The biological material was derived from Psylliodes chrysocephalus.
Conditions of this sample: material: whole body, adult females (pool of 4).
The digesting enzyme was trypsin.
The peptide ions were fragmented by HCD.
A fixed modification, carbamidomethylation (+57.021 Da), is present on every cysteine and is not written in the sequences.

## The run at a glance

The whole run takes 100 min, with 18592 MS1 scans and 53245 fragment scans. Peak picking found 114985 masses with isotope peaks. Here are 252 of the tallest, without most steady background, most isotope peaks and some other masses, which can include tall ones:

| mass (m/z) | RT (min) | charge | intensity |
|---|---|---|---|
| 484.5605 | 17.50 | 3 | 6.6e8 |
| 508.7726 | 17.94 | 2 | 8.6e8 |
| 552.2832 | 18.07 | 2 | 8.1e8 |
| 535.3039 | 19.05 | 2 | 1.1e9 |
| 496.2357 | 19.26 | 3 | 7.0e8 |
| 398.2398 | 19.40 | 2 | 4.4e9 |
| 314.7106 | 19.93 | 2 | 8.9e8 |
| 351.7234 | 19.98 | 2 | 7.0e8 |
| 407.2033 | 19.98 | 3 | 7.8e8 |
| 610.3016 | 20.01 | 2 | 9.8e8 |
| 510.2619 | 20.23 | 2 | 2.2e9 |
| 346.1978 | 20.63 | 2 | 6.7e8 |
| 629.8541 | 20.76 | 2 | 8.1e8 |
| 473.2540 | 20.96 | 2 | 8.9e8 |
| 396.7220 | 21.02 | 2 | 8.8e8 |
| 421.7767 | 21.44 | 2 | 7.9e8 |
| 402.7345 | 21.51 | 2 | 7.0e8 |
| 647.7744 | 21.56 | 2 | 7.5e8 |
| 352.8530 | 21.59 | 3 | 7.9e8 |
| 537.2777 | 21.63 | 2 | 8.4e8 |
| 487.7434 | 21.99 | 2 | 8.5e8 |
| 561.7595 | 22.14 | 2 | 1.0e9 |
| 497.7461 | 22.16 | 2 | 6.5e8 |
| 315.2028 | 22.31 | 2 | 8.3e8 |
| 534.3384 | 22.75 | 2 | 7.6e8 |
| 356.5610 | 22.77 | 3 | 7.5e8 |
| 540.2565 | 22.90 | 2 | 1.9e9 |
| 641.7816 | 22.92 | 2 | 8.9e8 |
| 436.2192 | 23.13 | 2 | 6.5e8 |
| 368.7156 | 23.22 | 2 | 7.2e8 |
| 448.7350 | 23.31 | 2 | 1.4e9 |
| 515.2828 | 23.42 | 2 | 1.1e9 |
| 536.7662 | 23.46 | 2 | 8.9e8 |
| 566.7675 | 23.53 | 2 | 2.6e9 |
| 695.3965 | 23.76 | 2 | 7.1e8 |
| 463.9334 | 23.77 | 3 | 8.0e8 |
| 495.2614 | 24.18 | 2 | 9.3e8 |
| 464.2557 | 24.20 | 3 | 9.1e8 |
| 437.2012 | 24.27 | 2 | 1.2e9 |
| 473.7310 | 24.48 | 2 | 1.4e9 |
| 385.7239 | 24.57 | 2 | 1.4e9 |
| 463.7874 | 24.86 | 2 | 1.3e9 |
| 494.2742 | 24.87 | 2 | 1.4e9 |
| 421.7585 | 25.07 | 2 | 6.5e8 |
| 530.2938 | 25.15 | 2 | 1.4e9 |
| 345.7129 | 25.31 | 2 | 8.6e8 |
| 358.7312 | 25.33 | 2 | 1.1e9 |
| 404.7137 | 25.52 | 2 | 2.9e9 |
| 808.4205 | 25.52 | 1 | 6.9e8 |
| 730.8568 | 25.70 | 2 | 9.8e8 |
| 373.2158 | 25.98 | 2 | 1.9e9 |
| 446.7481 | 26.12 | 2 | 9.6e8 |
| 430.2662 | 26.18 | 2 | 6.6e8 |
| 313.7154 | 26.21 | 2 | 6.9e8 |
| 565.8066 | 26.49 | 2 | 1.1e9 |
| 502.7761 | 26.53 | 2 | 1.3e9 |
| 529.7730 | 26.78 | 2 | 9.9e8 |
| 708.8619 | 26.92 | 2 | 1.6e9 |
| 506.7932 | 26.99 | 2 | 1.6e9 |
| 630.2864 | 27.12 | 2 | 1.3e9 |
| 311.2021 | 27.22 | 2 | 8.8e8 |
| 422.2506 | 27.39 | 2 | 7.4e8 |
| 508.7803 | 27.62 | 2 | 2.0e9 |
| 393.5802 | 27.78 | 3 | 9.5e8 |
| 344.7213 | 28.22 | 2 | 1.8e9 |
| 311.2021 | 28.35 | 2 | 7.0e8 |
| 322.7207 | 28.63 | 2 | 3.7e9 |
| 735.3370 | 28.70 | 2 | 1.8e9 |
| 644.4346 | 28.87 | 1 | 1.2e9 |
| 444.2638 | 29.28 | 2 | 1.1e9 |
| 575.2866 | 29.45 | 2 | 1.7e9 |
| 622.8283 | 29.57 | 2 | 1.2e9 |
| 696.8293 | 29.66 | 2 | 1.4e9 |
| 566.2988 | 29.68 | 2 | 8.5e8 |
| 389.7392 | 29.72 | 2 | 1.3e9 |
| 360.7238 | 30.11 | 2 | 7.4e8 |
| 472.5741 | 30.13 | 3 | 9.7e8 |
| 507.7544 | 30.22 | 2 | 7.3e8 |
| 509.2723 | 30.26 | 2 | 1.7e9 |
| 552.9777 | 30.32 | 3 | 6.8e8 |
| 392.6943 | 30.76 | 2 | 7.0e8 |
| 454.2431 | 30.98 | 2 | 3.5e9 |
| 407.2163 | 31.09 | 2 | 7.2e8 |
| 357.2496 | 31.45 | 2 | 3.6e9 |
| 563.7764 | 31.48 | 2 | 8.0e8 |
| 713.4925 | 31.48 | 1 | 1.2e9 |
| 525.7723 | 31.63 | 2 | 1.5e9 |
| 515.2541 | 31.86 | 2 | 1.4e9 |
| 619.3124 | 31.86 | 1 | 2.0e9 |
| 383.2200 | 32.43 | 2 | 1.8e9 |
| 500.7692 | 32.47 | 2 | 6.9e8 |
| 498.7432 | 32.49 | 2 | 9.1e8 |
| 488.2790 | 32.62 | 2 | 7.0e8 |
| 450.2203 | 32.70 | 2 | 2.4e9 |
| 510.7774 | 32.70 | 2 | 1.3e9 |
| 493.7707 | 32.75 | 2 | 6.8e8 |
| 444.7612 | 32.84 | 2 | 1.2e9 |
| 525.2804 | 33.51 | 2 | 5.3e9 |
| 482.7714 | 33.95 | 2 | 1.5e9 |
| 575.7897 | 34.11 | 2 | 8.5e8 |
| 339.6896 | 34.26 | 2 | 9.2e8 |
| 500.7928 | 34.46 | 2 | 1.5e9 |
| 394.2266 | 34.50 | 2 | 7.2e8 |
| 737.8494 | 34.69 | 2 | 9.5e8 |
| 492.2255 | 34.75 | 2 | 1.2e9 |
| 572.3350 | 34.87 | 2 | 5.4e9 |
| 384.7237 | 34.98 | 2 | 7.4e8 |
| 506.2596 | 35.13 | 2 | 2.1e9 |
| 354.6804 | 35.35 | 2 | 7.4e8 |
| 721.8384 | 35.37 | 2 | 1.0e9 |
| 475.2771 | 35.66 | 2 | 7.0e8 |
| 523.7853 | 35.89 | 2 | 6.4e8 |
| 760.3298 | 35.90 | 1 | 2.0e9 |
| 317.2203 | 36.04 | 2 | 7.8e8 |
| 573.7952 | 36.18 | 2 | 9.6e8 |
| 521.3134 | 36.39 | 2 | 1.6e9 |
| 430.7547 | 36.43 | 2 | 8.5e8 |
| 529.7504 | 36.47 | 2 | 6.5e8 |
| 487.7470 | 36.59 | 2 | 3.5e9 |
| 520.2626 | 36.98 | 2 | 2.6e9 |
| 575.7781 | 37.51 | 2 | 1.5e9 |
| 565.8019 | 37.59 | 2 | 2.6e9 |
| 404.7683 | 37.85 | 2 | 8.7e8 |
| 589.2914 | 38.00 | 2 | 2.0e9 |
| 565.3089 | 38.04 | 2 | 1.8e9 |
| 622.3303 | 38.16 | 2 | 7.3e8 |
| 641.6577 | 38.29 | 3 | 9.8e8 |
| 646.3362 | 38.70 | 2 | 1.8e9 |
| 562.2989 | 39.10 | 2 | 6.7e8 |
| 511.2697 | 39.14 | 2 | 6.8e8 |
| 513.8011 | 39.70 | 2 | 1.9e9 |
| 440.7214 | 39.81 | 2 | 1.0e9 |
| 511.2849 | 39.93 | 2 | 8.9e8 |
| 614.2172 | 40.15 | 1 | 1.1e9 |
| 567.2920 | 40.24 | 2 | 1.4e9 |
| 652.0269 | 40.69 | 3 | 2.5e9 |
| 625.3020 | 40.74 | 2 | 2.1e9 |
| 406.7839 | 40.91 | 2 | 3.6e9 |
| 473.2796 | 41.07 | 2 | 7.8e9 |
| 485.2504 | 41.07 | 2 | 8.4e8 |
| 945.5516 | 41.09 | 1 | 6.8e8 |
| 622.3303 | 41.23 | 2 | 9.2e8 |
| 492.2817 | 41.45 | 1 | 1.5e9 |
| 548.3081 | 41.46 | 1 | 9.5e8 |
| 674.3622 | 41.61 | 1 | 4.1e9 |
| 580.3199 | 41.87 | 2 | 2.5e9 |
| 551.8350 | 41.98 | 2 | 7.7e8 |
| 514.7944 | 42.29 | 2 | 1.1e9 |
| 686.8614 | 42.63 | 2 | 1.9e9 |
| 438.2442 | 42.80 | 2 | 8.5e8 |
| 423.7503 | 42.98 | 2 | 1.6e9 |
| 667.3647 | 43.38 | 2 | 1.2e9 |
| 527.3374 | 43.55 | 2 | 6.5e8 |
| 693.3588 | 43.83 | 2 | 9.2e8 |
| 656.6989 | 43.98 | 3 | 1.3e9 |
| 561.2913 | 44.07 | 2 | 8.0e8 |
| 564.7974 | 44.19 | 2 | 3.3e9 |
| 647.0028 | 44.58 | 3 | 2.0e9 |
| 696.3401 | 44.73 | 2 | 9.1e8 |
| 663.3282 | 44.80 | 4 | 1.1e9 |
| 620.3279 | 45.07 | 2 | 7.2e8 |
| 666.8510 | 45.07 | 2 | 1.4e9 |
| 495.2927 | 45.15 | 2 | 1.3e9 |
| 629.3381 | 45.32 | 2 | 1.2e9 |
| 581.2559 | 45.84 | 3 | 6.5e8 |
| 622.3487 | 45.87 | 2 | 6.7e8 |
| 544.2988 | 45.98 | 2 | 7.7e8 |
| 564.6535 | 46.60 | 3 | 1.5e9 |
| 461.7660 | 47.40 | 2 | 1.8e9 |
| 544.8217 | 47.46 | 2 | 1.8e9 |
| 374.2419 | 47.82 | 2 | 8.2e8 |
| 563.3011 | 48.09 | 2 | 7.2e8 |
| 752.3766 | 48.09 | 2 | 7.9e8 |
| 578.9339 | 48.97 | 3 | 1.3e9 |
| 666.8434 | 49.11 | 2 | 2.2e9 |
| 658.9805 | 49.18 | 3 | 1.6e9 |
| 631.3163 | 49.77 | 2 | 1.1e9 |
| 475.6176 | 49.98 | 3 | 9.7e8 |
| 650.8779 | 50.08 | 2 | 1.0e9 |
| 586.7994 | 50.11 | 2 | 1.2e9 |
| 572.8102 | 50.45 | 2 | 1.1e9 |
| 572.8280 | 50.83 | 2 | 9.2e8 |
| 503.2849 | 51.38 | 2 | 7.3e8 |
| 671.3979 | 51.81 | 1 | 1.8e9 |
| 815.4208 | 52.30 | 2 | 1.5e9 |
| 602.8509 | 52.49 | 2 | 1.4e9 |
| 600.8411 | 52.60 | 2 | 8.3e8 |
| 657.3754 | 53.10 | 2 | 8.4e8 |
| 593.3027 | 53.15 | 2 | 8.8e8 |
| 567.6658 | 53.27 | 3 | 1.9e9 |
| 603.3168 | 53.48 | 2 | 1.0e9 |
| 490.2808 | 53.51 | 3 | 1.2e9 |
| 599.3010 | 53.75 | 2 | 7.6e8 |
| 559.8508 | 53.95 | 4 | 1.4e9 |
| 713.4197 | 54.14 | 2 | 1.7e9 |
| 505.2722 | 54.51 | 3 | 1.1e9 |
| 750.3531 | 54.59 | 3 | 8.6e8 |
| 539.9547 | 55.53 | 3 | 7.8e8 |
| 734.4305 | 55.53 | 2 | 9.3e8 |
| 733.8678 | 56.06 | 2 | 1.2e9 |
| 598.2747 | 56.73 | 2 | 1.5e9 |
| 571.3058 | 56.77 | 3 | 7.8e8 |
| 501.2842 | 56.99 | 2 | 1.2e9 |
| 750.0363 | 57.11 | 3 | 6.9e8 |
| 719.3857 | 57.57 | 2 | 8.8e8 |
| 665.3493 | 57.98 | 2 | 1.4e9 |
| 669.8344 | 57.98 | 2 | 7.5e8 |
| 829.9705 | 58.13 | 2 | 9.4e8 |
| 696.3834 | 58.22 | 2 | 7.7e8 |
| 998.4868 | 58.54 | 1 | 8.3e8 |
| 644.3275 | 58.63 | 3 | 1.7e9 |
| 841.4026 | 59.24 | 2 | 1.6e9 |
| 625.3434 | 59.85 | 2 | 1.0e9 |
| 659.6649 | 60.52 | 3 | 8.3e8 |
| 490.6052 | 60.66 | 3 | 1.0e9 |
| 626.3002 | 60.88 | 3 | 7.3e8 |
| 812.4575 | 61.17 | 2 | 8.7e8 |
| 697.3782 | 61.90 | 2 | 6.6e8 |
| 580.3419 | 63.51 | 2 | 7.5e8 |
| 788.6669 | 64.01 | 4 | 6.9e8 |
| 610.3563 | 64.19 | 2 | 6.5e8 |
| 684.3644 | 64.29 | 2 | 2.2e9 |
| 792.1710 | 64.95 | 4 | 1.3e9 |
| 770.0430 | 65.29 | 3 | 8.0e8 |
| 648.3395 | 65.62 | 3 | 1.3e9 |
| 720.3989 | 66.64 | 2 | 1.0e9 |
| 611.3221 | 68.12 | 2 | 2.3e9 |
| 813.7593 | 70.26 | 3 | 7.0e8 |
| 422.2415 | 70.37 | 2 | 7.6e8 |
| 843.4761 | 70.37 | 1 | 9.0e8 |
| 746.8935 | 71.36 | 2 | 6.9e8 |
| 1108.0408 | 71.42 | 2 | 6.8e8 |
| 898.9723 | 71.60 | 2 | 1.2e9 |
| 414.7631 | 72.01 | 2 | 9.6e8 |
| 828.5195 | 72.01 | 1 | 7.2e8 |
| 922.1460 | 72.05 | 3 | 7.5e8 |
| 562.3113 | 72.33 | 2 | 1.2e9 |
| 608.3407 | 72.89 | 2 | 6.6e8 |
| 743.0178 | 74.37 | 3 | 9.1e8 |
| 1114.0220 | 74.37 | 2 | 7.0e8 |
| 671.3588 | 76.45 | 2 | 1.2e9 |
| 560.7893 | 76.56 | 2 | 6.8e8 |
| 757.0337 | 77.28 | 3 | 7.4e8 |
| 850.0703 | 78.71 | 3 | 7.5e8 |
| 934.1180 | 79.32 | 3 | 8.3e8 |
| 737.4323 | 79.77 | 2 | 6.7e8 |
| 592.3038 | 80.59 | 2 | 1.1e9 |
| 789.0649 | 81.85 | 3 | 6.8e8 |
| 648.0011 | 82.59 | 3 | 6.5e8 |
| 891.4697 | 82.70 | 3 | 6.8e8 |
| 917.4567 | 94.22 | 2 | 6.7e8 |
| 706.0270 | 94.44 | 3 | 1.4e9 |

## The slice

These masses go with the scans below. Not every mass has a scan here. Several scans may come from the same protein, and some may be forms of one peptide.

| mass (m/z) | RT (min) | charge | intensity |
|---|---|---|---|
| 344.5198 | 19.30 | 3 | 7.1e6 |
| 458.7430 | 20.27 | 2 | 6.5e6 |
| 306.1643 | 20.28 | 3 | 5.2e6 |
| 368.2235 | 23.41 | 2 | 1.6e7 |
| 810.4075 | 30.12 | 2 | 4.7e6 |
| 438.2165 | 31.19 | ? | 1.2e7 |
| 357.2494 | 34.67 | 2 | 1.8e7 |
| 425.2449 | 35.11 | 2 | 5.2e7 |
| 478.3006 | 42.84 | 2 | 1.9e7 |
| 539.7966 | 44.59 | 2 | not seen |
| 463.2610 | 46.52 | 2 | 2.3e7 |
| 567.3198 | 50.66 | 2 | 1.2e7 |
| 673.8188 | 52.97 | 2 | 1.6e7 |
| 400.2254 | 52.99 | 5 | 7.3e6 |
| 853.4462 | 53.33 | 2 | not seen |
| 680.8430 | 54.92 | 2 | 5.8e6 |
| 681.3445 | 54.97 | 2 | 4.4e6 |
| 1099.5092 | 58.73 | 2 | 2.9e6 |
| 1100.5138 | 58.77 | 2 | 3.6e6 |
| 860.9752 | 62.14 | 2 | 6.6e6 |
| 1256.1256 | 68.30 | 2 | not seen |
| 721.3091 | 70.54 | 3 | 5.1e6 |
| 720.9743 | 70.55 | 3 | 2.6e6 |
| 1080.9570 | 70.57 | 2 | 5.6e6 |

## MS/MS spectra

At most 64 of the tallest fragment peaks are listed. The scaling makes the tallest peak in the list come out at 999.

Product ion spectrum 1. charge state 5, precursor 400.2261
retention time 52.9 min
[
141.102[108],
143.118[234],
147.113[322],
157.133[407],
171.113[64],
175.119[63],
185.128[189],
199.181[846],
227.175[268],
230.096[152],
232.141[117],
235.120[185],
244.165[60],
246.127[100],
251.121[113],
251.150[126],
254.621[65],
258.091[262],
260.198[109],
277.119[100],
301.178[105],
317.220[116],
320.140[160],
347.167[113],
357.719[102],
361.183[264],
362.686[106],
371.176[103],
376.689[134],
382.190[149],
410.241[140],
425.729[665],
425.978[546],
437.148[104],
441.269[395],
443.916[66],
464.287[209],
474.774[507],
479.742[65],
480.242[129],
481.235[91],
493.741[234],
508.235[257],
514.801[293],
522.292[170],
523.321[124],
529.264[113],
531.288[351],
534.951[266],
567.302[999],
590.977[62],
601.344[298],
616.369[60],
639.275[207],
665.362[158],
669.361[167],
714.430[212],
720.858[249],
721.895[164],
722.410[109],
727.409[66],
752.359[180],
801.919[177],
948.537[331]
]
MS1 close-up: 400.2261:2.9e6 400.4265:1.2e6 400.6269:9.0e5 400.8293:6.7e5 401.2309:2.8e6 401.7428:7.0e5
Top candidate: LLAPCLHMLPHLHFGLK, probability 0.99
Protein: Lysine--tRNA ligase (PSYICH_LOCUS4064, A0A9P0CNK6)
Ion assignments:
y1: 147.113
a2: 199.181
b2: 227.175
y2: 260.198
y5++: 301.178
y3: 317.220
y6++: 357.719
int(PCL): 371.176
int(LHM): 382.190
y11+++: 443.916
y4: 464.287
y8++: 474.774
int(PCLH): 508.235
y13+++: 534.951
y14+++: 567.302
y15+++: 590.977
y5: 601.344
int(PCLHM): 639.275
y11++: 665.362
y6: 714.430
y12++: 721.895
int(PCLHML): 752.359
y13++: 801.919
y8: 948.537
Likely co-fragmented peptide: APIQIFGIEGR, charge 3, m/z 400.90; its peaks: y1 175.119, y2 232.141, y3 361.183, b4 410.241, b5 523.321, y5 531.288, b7 727.409

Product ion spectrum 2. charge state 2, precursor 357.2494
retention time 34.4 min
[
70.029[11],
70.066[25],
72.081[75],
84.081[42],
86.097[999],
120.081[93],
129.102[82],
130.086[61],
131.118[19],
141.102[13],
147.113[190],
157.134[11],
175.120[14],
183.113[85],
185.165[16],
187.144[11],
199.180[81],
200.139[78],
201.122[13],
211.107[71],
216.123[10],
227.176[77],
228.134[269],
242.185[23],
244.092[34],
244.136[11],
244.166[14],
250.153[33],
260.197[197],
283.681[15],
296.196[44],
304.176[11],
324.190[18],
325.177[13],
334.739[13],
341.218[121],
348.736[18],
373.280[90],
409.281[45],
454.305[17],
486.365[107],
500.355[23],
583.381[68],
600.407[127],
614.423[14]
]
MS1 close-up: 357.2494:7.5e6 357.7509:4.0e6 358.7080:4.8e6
Top candidate: LVGLALK, probability 0.50; else VGILALK, probability 0.05
Ion assignments for the first candidate:
immonium V: 72.081
immonium K-NH3: 84.081
immonium L/I: 86.097
y1-H2O: 129.102
y1-NH3: 130.086
y1: 147.113
a2: 185.165
a3: 242.185
y2: 260.197
int(VGLA): 341.218
precursor-NH3++: 348.736
b5: 454.305
y6-NH3: 583.381
y6: 600.407

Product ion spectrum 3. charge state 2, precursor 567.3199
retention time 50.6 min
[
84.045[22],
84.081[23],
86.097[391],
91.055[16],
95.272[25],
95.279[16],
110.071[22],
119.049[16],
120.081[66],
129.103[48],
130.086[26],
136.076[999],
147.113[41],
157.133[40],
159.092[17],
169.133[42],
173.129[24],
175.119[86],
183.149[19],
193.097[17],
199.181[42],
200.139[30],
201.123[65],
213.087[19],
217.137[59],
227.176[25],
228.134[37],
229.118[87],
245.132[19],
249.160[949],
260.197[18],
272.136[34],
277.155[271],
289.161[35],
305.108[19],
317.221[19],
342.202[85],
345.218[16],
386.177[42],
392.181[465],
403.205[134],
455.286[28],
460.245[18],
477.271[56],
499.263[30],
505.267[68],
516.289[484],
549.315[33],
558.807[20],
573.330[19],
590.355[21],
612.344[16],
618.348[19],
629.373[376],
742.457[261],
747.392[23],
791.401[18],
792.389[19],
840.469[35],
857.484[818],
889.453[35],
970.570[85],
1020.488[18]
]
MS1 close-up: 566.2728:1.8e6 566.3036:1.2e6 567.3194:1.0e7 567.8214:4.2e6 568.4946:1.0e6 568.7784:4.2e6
Top candidate: YLDLILNNR, probability 0.99
Protein: Lysine--tRNA ligase (PSYICH_LOCUS4064, A0A9P0CNK6)
Ion assignments:
immonium L/I: 86.097
immonium Y: 136.076
y1: 175.119
int(LI-CO): 199.181
int(LN-CO): 200.139
int(LD-CO): 201.123
int(LI): 227.176
int(LN): 228.134
int(LD): 229.118
a2: 249.160
y2-NH3: 272.136
b2: 277.155
y2: 289.161
int(LDL): 342.202
y3-NH3: 386.177
b3: 392.181
y3: 403.205
int(LDLI): 455.286
y8-NH3++: 477.271
y4-NH3: 499.263
b4: 505.267
y4: 516.289
precursor-NH3++: 558.807
a5: 590.355
y5-NH3: 612.344
b5: 618.348
y5: 629.373
y6: 742.457
y7: 857.484
y8: 970.570

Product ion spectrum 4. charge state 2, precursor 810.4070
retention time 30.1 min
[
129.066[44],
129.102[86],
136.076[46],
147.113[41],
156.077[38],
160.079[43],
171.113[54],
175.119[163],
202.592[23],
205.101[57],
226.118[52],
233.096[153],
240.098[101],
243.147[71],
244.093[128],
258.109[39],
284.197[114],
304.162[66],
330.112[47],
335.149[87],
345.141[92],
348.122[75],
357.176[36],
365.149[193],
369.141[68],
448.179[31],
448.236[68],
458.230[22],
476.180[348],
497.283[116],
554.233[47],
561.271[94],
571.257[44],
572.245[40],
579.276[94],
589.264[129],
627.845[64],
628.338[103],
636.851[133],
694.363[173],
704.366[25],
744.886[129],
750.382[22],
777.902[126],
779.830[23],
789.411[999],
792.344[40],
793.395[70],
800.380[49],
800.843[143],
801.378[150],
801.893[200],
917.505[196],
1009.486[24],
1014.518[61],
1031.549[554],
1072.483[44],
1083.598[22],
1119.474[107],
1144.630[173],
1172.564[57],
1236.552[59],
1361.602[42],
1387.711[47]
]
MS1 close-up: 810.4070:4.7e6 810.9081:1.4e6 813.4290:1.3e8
Top candidate: MTDQINKPIMLCR, probability 0.99
Protein: Asparagine--tRNA ligase, cytoplasmic (PSYICH_LOCUS12245, A0A9P0D5D8)
Ion assignments:
y1: 175.119
a2: 205.101
b2: 233.096
int(NK): 243.147
int(DQ): 244.093
b3-H2O: 330.112
y2: 335.149
int(TDQ): 345.141
b3: 348.122
int(DQI): 357.176
y3: 448.236
b4: 476.180
a5: 561.271
b5-H2O: 571.257
y4: 579.276
b5: 589.264
y10-NH3++: 628.338
y10++: 636.851
y11++: 694.363
y12++: 744.886
y6: 789.411
precursor-NH3++: 801.893
y7: 917.505
y8-NH3: 1014.518
y8: 1031.549
y9: 1144.630
y11: 1387.711

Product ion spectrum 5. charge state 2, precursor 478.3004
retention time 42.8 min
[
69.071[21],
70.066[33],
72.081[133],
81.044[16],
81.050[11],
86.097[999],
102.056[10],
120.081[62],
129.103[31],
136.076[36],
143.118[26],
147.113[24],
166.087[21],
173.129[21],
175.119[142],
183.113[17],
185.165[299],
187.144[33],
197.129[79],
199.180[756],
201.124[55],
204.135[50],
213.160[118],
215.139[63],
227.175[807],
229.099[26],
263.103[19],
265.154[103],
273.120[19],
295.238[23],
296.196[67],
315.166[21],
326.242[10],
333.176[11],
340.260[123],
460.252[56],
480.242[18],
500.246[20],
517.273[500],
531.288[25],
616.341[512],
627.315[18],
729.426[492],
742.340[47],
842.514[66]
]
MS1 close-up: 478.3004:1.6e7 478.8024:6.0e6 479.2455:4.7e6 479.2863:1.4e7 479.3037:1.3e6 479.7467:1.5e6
Top candidate: ILIVGGLDR, probability 0.99
Protein: Lysine--tRNA ligase (PSYICH_LOCUS4064, A0A9P0CNK6)
Ion assignments:
immonium V: 72.081
immonium L/I: 86.097
y1: 175.119
int(IV-CO): 185.165
a2: 199.180
int(IV): 213.160
b2: 227.175
y2-NH3: 273.120
int(LIV): 326.242
b3: 340.260
y4: 460.252
y5-NH3: 500.246
y5: 517.273
y6: 616.341
y7: 729.426
y8: 842.514

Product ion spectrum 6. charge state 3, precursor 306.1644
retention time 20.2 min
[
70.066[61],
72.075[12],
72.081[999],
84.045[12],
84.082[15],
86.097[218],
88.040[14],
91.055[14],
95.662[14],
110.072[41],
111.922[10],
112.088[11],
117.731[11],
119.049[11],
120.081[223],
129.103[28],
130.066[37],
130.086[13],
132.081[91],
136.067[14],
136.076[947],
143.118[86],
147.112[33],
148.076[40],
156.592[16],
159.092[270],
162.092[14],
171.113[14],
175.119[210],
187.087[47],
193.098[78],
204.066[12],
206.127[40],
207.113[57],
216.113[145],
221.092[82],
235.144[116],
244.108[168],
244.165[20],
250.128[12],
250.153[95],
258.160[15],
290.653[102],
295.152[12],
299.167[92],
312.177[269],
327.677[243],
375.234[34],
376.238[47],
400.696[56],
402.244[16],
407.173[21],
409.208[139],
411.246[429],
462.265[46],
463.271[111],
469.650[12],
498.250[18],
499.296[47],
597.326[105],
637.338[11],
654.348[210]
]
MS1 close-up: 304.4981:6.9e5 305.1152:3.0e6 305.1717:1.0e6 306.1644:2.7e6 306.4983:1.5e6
Top candidate: VYGWVHR, probability 0.99
Protein: Asparagine--tRNA ligase, cytoplasmic (PSYICH_LOCUS12245, A0A9P0D5D8)
Ion assignments:
immonium V: 72.081
immonium H: 110.072
immonium R-NH3: 112.088
immonium Y: 136.076
y2++: 156.592
immonium W: 159.092
y1: 175.119
int(YG-CO): 193.098
y3++: 206.127
int(GW-CO): 216.113
int(YG): 221.092
a2: 235.144
int(GW): 244.108
y4-NH3++: 290.653
y2-NH3: 295.152
y4++: 299.167
y2: 312.177
y5++: 327.677
y6-NH3++: 400.696
int(YGW): 407.173
y6++: 409.208
y3: 411.246
y4: 597.326
y5: 654.348

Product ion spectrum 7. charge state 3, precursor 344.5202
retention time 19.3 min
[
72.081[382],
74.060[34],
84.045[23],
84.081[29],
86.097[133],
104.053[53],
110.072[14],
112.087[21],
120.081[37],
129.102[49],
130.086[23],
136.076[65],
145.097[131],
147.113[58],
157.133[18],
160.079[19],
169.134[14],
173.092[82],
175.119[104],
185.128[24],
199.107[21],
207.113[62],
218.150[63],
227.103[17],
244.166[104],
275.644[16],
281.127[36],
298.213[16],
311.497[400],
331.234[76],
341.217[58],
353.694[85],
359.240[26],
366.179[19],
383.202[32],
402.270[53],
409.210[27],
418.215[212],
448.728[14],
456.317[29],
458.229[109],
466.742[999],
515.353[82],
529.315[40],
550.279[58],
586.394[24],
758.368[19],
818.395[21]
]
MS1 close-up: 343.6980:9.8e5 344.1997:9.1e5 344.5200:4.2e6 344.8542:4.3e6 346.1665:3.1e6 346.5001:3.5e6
Top candidate: VPERPFMR, probability 0.99
Protein: Asparagine--tRNA ligase, cytoplasmic (PSYICH_LOCUS12245, A0A9P0D5D8)
Ion assignments:
immonium V: 72.081
immonium E-H2O: 84.045
immonium M: 104.053
immonium R-NH3: 112.087
immonium F: 120.081
a2: 169.134
y1: 175.119
int(PE-CO): 199.107
int(PE): 227.103
y4++: 275.644
y7+++: 311.497
y5++: 353.694
int(PER): 383.202
y6-H2O++: 409.210
y6++: 418.215
y7-NH3++: 458.229
y7++: 466.742
y4: 550.279
int(PERPFM): 758.368
y6-NH3: 818.395
Likely co-fragmented peptide: TAIALAK, charge 2, m/z 344.22; its peaks: y1 147.113, b2 173.092, y2 218.150, y3 331.234, y4 402.270, y5 515.353, y6 586.394

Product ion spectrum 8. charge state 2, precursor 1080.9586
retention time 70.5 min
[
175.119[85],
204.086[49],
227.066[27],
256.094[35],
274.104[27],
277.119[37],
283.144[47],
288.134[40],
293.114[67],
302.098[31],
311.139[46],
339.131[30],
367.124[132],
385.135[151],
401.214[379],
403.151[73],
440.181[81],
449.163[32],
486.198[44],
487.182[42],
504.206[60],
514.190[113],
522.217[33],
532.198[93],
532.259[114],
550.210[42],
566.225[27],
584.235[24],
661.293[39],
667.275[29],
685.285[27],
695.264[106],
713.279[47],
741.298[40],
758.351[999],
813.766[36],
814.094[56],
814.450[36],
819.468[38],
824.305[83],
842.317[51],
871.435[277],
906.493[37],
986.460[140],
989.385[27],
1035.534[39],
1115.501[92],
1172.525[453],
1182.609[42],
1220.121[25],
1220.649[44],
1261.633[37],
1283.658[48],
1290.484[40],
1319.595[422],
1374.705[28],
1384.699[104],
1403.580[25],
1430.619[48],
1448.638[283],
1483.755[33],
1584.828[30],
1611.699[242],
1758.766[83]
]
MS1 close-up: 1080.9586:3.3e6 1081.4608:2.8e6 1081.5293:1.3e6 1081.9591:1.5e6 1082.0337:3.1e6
Top candidate: EDGTFYEFGEDIPEMPER, probability 0.99
Protein: Asparagine--tRNA ligase, cytoplasmic (PSYICH_LOCUS12245, A0A9P0D5D8)
Ion assignments:
y1: 175.119
b2-H2O: 227.066
a3: 274.104
int(EF): 277.119
int(FY-CO): 283.144
int(YE): 293.114
b3: 302.098
int(FY): 311.139
b4-H2O: 385.135
y3: 401.214
b4: 403.151
int(FYE): 440.181
a5: 522.217
b5-H2O: 532.198
y4: 532.259
b5: 550.210
int(PEMPE): 584.235
y5: 661.293
a6: 685.285
b6-H2O: 695.264
b6: 713.279
y6: 758.351
b7-H2O: 824.305
b7: 842.317
y7: 871.435
y8: 986.460
b8: 989.385
y9: 1115.501
y10: 1172.525
b11: 1290.484
y11: 1319.595
b12: 1403.580
y12-H2O: 1430.619
y12: 1448.638
y13: 1611.699
y14: 1758.766

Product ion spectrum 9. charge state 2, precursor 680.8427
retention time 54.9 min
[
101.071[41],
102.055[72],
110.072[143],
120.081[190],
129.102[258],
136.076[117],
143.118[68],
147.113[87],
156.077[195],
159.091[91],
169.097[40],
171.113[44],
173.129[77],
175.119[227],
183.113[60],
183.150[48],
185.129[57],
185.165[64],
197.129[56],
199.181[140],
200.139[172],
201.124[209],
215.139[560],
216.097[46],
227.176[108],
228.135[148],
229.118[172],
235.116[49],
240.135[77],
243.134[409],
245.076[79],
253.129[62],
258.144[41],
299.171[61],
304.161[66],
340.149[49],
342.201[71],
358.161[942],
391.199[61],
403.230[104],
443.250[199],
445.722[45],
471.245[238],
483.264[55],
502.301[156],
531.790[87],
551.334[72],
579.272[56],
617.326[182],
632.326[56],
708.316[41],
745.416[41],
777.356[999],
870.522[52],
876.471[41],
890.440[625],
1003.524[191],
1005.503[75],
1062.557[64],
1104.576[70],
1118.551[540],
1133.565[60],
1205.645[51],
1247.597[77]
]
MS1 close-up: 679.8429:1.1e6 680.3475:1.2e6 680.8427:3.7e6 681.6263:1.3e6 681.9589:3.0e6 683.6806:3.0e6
Top candidate: LEDLICDVVER, probability 0.99
Protein: Asparagine--tRNA ligase, cytoplasmic (PSYICH_LOCUS12245, A0A9P0D5D8)
Ion assignments:
immonium E: 102.055
y1: 175.119
int(LI-CO): 199.181
int(DL-CO): 201.124
a2: 215.139
int(LI): 227.176
int(DL): 229.118
b2: 243.134
int(ED): 245.076
y2: 304.161
b3-H2O: 340.149
int(DLI): 342.201
b3: 358.161
y3: 403.230
a4: 443.250
y7++: 445.722
b4: 471.245
y4: 502.301
y5: 617.326
y6: 777.356
y7: 890.440
y8: 1003.524
y9: 1118.551
y10: 1247.597

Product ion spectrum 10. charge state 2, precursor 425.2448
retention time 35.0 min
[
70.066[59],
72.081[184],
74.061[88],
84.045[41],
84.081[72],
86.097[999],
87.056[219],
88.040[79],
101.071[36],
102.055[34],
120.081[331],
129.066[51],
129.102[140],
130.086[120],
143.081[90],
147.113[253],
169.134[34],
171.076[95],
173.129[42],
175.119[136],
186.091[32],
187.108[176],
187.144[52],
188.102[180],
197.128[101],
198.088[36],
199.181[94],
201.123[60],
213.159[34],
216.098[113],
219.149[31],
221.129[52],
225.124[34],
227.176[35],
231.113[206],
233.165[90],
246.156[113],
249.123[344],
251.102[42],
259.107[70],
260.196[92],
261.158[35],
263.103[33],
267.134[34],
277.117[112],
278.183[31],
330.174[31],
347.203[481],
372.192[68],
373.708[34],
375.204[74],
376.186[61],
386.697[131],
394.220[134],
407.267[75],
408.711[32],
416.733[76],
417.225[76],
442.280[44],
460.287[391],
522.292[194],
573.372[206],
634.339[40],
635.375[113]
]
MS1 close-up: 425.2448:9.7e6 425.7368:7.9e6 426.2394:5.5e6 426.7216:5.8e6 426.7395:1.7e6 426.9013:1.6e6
Top candidate: TNINFLK, probability 0.35; else VPLMFGGK at M+1, probability 0.20
Different peptides fit this precursor.
Ion assignments for the first candidate:
a1: 74.061
immonium K-NH3: 84.081
immonium L/I: 86.097
immonium N: 87.056
immonium F: 120.081
y1-H2O: 129.102
y1-NH3: 130.086
y1: 147.113
a2: 188.102
b2-H2O: 198.088
b2: 216.098
y2: 260.196
y4++: 261.158
int(INF): 375.204
y3: 407.267
precursor-NH3++: 416.733

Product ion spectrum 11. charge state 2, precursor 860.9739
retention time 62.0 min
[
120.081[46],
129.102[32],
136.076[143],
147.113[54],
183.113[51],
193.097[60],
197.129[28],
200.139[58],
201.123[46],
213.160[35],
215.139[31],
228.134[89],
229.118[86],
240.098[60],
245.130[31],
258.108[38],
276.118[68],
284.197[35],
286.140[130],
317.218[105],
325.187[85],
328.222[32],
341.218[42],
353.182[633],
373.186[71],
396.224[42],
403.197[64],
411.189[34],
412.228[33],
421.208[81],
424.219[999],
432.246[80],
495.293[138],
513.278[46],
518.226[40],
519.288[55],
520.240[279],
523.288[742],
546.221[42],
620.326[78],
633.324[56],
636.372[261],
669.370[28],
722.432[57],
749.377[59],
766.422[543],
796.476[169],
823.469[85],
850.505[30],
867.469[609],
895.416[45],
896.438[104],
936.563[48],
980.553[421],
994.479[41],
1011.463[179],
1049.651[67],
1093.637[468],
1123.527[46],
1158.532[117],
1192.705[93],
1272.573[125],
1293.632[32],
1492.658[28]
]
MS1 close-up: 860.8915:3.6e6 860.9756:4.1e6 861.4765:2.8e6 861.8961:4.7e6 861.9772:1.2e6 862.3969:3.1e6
Top candidate: unknown

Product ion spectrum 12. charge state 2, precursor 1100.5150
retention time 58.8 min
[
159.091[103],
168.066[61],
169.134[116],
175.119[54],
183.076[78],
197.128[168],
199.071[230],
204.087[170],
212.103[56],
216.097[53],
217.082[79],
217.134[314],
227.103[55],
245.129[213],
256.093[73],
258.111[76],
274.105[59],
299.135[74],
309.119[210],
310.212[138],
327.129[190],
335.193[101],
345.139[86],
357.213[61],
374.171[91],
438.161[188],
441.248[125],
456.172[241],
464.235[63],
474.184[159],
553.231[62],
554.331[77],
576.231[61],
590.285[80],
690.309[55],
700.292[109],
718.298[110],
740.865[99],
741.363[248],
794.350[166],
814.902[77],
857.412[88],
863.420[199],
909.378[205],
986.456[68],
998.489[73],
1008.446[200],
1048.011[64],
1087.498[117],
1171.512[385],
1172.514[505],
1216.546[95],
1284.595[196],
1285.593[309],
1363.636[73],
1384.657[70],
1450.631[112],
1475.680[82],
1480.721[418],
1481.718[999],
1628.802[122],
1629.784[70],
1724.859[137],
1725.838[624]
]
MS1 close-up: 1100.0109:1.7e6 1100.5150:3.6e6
Top candidate: EAGSEPFPVIYVDSNEESTK at M+2, probability 0.99
Protein: Asparagine--tRNA ligase, cytoplasmic (PSYICH_LOCUS12245, A0A9P0D5D8)
Ion assignments:
b2-H2O: 183.076
int(AGS): 216.097
int(GSE-H2O): 256.093
b3: 258.111
int(GSE): 274.105
int(PVI): 310.212
b4-H2O: 327.129
y3: 335.193
b4: 345.139
int(EPF): 374.171
int(PFPV): 441.248
b5-H2O: 456.172
y4: 464.235
b5: 474.184
b6-H2O: 553.231
int(PFPVI): 554.331
a7: 690.309
b7-H2O: 700.292
b7: 718.298
y13++: 740.865
y13++ iso1: 741.363
y7: 794.350
y8: 909.378
y9: 1008.446
y10: 1171.512
y10 iso1: 1172.514
y11: 1284.595
y11 iso1: 1285.593
y13: 1480.721
y13 iso1: 1481.718
y15: 1724.859

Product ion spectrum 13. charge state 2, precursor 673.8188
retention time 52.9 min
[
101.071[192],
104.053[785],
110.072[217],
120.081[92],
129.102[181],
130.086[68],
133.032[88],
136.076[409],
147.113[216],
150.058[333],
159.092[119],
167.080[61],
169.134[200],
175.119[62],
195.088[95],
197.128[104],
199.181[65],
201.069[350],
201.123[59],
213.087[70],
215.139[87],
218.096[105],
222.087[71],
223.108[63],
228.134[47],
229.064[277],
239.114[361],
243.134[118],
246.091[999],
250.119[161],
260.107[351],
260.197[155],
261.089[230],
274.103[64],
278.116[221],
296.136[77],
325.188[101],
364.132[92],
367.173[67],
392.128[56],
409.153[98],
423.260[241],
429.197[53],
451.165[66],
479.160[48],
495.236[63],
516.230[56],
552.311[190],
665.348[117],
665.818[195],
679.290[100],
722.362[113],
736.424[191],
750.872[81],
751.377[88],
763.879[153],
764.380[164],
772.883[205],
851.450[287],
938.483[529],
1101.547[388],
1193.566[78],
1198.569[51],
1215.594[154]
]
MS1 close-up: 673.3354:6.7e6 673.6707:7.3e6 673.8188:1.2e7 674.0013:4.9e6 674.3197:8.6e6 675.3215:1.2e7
Top candidate: MNYSDAIEYLK, probability 0.99
Protein: Asparagine--tRNA ligase, cytoplasmic (PSYICH_LOCUS12245, A0A9P0D5D8)
Ion assignments:
immonium M: 104.053
y1-H2O: 129.102
y1-NH3: 130.086
immonium Y: 136.076
y1: 147.113
int(IE-CO): 215.139
a2: 218.096
b2-NH3: 229.064
int(IE): 243.134
b2: 246.091
y2: 260.197
int(SDA): 274.103
b3-NH3: 392.128
b3: 409.153
y3: 423.260
int(DAIE): 429.197
b4-NH3: 479.160
y6: 736.424
y7: 851.450
y8: 938.483
y9: 1101.547
y10-NH3: 1198.569
y10: 1215.594

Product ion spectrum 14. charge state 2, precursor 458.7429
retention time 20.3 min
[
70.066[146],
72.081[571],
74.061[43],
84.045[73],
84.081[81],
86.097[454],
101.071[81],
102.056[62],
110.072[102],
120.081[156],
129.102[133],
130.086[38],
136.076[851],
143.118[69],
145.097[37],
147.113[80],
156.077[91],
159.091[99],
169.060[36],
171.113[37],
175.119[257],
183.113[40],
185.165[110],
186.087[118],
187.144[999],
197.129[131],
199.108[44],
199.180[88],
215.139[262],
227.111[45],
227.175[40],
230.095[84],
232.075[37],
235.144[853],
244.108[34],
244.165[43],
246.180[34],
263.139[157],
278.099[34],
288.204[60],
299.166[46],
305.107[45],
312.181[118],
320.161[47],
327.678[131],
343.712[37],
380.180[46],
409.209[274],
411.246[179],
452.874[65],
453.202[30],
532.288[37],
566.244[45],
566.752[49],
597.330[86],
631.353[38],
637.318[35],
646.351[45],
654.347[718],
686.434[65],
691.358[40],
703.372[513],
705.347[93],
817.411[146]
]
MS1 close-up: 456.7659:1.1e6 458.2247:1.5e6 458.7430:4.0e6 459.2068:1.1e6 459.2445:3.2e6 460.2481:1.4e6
The same neutral mass as scan 6, in a different charge state and at about the same time. The peaks in common include scan 6's y1, y2, y3, y4, y4++, y5, y5++ and y6++.
Top candidate: VYGWVHR, probability 0.99
Protein: Asparagine--tRNA ligase, cytoplasmic (PSYICH_LOCUS12245, A0A9P0D5D8)
Ion assignments:
immonium V: 72.081
immonium H: 110.072
immonium Y: 136.076
immonium W: 159.091
y1: 175.119
a2: 235.144
int(GW): 244.108
b2: 263.139
y4++: 299.166
y2: 312.181
b3: 320.161
y5++: 327.678
y6++: 409.209
y3: 411.246
y4: 597.330
y5-NH3: 637.318
y5: 654.347
y6: 817.411

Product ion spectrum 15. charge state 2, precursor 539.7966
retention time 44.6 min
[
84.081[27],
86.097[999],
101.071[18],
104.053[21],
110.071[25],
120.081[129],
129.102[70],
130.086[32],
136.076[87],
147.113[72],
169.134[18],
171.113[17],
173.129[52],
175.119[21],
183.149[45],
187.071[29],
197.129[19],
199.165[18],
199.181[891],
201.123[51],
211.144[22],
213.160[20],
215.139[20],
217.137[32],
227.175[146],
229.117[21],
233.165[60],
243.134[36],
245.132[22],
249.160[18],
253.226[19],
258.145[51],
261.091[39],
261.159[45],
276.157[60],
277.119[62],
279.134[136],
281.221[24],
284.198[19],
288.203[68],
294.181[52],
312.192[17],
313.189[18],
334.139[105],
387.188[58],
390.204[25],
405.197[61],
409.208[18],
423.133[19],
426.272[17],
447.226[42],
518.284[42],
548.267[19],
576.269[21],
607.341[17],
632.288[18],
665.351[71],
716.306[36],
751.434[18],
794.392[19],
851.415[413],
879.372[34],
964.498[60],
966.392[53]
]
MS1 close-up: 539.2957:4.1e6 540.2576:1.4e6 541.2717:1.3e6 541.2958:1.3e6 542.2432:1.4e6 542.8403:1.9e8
Top candidate: LIGEFLEEK at M+1, probability 0.99
Protein: Lysine--tRNA ligase (PSYICH_LOCUS4064, A0A9P0CNK6)
Ion assignments:
immonium K-NH3: 84.081
immonium L/I: 86.097
immonium F: 120.081
y1-H2O: 129.102
y1-NH3: 130.086
y1: 147.113
int(IG): 171.113
int(GE): 187.071
a2: 199.181
int(LE-CO): 215.139
b2: 227.175
int(FL-CO): 233.165
int(LE): 243.134
y2-H2O: 258.145
int(FL): 261.159
y2: 276.157
int(EF): 277.119
b3: 284.198
int(GEF): 334.139
y3-H2O: 387.188
int(EFL): 390.204
y3: 405.197
int(IGEF): 447.226
y4: 518.284
y5: 665.351
y6: 794.392
y7: 851.415
y8: 964.498

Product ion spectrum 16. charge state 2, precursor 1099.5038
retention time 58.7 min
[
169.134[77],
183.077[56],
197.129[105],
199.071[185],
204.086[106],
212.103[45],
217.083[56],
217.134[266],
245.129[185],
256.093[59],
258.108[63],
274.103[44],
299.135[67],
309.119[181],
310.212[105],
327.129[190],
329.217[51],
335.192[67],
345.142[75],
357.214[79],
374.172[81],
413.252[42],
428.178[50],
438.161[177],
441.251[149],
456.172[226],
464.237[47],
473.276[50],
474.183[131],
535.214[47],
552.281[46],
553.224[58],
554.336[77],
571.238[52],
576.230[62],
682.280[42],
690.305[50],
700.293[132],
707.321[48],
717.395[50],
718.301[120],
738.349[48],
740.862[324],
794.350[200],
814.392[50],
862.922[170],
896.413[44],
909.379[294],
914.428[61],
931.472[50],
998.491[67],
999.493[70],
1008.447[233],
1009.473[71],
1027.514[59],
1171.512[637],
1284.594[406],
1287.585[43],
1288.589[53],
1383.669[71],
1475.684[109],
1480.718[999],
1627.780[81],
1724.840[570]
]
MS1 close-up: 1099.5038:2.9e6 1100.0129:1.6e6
Top candidate: EAGSEPFPVIYVDSNEESTK, probability 0.90
Protein: Asparagine--tRNA ligase, cytoplasmic (PSYICH_LOCUS12245, A0A9P0D5D8)
Ion assignments:
int(PV-CO): 169.134
b2-H2O: 183.077
int(PV): 197.129
int(SE-H2O): 199.071
int(SE): 217.083
int(PF-CO): 217.134
int(PF): 245.129
int(GSE-H2O): 256.093
b3: 258.108
int(GSE): 274.103
int(PVI): 310.212
b4-H2O: 327.129
y3: 335.192
b4: 345.142
int(EPF): 374.172
int(PFPV): 441.251
b5-H2O: 456.172
y4: 464.237
int(PVIY): 473.276
b5: 474.183
b6-H2O: 553.224
int(PFPVI): 554.336
b6: 571.238
a7: 690.305
b7-H2O: 700.293
y6: 707.321
int(PFPVIY): 717.395
b7: 718.301
y13++: 740.862
y7: 794.350
y14++: 814.392
y15++: 862.922
b9-H2O: 896.413
y8: 909.379
b9: 914.428
y9: 1008.447
b10: 1027.514
y10: 1171.512
y11: 1284.594
y12: 1383.669
y13: 1480.718
y14: 1627.780
y15: 1724.840

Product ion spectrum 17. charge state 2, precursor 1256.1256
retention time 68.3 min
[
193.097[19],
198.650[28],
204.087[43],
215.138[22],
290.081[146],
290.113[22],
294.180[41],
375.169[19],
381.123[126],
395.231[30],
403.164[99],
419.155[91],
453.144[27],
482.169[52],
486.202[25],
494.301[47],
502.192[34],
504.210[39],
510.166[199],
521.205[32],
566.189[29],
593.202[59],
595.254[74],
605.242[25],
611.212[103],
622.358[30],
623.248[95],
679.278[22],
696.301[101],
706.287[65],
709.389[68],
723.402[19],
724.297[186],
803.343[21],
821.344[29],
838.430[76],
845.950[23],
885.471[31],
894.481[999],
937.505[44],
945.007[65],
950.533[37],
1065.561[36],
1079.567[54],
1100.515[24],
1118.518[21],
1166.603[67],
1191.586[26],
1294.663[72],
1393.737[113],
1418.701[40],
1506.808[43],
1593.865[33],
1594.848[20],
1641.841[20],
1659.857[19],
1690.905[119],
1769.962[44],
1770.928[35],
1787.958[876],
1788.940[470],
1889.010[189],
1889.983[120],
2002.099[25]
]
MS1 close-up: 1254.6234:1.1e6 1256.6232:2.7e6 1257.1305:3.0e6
Top candidate: GYCEITPPSIVQTQVEGGSTLFK, probability 0.98
Protein: Asparagine--tRNA ligase, cytoplasmic (PSYICH_LOCUS12245, A0A9P0D5D8)
Ion assignments:
a2: 193.097
int(IT): 215.138
int(CE): 290.081
y2: 294.180
b3: 381.123
int(PPSI): 395.231
int(CEI): 403.164
int(YCE): 453.144
a4: 482.169
int(PPSIV): 494.301
int(CEIT): 504.210
b4: 510.166
a5: 595.254
b5-H2O: 605.242
int(PPSIVQ): 622.358
b5: 623.248
a6: 696.301
b6-H2O: 706.287
y7: 709.389
b6: 724.297
b7-H2O: 803.343
b7: 821.344
y8: 838.430
y16++: 845.950
y17-H2O++: 885.471
y17++: 894.481
y9: 937.505
y18++: 945.007
y10: 1065.561
b10-H2O: 1100.515
b10: 1118.518
y11: 1166.603
y12: 1294.663
y13: 1393.737
y14: 1506.808
y15: 1593.865
y16: 1690.905
y17-H2O: 1769.962
y17-NH3: 1770.928
y17: 1787.958
y18: 1889.010
y19: 2002.099

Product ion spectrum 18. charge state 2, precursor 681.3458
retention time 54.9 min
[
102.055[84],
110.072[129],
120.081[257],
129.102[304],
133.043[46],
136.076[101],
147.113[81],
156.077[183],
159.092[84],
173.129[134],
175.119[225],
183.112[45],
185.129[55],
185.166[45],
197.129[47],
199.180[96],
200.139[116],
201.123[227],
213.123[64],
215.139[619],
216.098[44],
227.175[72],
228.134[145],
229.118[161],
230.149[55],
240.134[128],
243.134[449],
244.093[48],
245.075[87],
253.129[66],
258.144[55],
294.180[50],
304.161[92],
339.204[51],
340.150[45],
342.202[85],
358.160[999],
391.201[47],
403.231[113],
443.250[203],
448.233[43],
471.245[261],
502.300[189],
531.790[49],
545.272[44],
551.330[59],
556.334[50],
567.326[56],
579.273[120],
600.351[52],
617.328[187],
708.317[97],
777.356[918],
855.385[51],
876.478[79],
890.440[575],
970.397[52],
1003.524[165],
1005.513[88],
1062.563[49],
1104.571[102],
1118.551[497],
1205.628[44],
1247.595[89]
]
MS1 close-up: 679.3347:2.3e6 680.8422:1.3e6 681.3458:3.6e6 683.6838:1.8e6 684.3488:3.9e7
Top candidate: LEDLICDVVER at M+1, probability 0.99
Protein: Asparagine--tRNA ligase, cytoplasmic (PSYICH_LOCUS12245, A0A9P0D5D8)
Ion assignments:
immonium E: 102.055
immonium C(cam): 133.043
y1: 175.119
int(LI-CO): 199.180
int(DL-CO): 201.123
a2: 215.139
int(LI): 227.175
int(DL): 229.118
b2: 243.134
int(ED): 245.075
y2: 304.161
b3-H2O: 340.150
int(DLI): 342.202
b3: 358.160
y3: 403.231
a4: 443.250
b4: 471.245
y4: 502.300
y5: 617.328
y6: 777.356
y7: 890.440
y8: 1003.524
y9: 1118.551
y10: 1247.595

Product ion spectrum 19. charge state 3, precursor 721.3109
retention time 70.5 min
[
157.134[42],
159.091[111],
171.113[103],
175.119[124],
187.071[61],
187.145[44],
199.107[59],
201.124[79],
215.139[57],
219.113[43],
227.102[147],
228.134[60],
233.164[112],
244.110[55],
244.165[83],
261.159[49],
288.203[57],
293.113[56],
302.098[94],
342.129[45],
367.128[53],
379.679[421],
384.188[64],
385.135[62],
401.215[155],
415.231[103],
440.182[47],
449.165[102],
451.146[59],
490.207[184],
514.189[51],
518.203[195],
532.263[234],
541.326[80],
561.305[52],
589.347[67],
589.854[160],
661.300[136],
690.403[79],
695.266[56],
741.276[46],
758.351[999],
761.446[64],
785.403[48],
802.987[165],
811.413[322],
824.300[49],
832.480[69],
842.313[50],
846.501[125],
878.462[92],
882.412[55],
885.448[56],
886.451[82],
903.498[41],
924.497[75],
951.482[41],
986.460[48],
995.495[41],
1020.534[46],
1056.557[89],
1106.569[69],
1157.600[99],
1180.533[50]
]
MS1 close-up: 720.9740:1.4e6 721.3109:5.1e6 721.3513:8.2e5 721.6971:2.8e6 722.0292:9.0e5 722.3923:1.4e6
Top candidate: EDGTFYEFGEDIPEMPER at M+1, probability 0.90
Protein: Asparagine--tRNA ligase, cytoplasmic (PSYICH_LOCUS12245, A0A9P0D5D8)
Ion assignments:
y1: 175.119
b3: 302.098
y6++: 379.679
y3-NH3: 384.188
b4-H2O: 385.135
y3: 401.215
int(FYE): 440.182
int(FGED): 449.165
y5: 661.300
b6-H2O: 695.266
y6: 758.351
b7: 842.313
y8: 986.460

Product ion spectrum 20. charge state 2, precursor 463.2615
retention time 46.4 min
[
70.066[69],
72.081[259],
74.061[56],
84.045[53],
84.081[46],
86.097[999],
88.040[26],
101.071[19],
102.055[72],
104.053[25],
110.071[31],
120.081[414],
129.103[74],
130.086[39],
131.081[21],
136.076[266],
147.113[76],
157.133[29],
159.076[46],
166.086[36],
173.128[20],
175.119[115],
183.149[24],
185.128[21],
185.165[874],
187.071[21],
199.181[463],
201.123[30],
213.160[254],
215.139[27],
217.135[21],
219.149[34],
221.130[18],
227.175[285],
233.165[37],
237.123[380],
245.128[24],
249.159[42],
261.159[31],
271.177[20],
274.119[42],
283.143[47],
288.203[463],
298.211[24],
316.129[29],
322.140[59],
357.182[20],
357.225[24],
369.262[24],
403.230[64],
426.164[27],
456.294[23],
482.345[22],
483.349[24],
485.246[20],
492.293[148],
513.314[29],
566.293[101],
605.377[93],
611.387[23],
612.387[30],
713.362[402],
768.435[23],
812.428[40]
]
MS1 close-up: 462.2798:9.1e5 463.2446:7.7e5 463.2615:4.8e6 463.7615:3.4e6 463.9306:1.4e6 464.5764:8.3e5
Top candidate: LVFYDLR, probability 0.99
Protein: Lysine--tRNA ligase (PSYICH_LOCUS4064, A0A9P0CNK6)
Ion assignments:
immonium V: 72.081
immonium L/I: 86.097
immonium D: 88.040
immonium F: 120.081
immonium Y: 136.076
y1: 175.119
a2: 185.165
b2: 213.160
y2-NH3: 271.177
y2: 288.203
y5++: 357.182
y3: 403.230
int(FYD): 426.164
y4: 566.293
y5: 713.362
y6: 812.428

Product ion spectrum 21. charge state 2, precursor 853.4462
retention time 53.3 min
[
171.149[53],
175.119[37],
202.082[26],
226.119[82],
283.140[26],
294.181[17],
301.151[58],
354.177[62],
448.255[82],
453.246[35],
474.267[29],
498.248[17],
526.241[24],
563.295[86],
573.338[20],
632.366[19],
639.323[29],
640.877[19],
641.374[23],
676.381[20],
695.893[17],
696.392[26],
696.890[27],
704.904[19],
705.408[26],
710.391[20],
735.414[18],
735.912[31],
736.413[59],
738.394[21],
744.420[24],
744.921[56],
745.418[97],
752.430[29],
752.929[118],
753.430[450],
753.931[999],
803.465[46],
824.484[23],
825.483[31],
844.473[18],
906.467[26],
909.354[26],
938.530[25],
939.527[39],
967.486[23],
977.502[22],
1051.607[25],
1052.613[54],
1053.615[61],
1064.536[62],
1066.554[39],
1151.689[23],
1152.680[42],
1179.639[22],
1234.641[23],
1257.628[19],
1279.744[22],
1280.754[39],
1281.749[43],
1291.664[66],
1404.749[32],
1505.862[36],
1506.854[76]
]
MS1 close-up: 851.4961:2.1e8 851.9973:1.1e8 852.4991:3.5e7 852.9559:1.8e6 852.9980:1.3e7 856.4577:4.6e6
Top candidate: NSVLGGLSATEIPQYR at M+1, probability 0.90
Ion assignments:
y1: 175.119
b2: 202.082
b3-H2O: 283.140
b3: 301.151
b5-H2O: 453.246
y4: 563.295
y5: 676.381
y7: 906.467
y8: 977.502
y9: 1064.536
y11: 1234.641
y12: 1291.664
y13: 1404.749

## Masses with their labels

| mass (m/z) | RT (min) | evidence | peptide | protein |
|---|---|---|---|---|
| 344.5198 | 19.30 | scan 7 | VPERPFMR | Asparagine--tRNA ligase, cytoplasmic (A0A9P0D5D8) |
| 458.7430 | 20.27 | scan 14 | VYGWVHR | Asparagine--tRNA ligase, cytoplasmic (A0A9P0D5D8) |
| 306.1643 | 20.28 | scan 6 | VYGWVHR | Asparagine--tRNA ligase, cytoplasmic (A0A9P0D5D8) |
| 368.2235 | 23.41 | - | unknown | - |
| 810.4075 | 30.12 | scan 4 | MTDQINKPIMLCR | Asparagine--tRNA ligase, cytoplasmic (A0A9P0D5D8) |
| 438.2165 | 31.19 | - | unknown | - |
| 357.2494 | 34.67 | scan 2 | LVGLALK (uncertain) | - |
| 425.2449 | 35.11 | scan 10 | TNINFLK (only a guess) | - |
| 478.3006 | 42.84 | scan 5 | ILIVGGLDR | Lysine--tRNA ligase (A0A9P0CNK6) |
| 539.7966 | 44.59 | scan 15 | LIGEFLEEK at M+1 | Lysine--tRNA ligase (A0A9P0CNK6) |
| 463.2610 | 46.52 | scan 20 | LVFYDLR | Lysine--tRNA ligase (A0A9P0CNK6) |
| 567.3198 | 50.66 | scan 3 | YLDLILNNR | Lysine--tRNA ligase (A0A9P0CNK6) |
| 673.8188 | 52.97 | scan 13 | MNYSDAIEYLK | Asparagine--tRNA ligase, cytoplasmic (A0A9P0D5D8) |
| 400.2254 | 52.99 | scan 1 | LLAPCLHMLPHLHFGLK | Lysine--tRNA ligase (A0A9P0CNK6) |
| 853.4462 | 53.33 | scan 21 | NSVLGGLSATEIPQYR at M+1 | - |
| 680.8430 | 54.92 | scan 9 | LEDLICDVVER | Asparagine--tRNA ligase, cytoplasmic (A0A9P0D5D8) |
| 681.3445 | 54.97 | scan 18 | LEDLICDVVER at M+1 | Asparagine--tRNA ligase, cytoplasmic (A0A9P0D5D8) |
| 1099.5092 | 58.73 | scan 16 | EAGSEPFPVIYVDSNEESTK | Asparagine--tRNA ligase, cytoplasmic (A0A9P0D5D8) |
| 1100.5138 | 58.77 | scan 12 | EAGSEPFPVIYVDSNEESTK at M+2 | Asparagine--tRNA ligase, cytoplasmic (A0A9P0D5D8) |
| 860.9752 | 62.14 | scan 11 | unknown | - |
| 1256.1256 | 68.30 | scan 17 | GYCEITPPSIVQTQVEGGSTLFK | Asparagine--tRNA ligase, cytoplasmic (A0A9P0D5D8) |
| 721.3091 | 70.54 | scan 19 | EDGTFYEFGEDIPEMPER at M+1 | Asparagine--tRNA ligase, cytoplasmic (A0A9P0D5D8) |
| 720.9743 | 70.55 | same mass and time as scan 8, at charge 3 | EDGTFYEFGEDIPEMPER | Asparagine--tRNA ligase, cytoplasmic (A0A9P0D5D8) |
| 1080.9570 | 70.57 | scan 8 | EDGTFYEFGEDIPEMPER | Asparagine--tRNA ligase, cytoplasmic (A0A9P0D5D8) |

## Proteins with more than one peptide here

- Scans 1, 3, 5, 15 and 20: 5 peptides of Lysine--tRNA ligase (PSYICH_LOCUS4064, A0A9P0CNK6). These scans cover residues 137-143, 200-216, 226-234, 301-309 and 440-448 of its 588 residues.
- Scans 4, 6, 7, 8, 9, 12, 13, 14, 16, 17, 18 and 19: 8 peptides of Asparagine--tRNA ligase, cytoplasmic (PSYICH_LOCUS12245, A0A9P0D5D8). These scans cover residues 38-57, 133-139, 267-289, 357-367, 386-404, 411-428 and 430-442 of its 551 residues.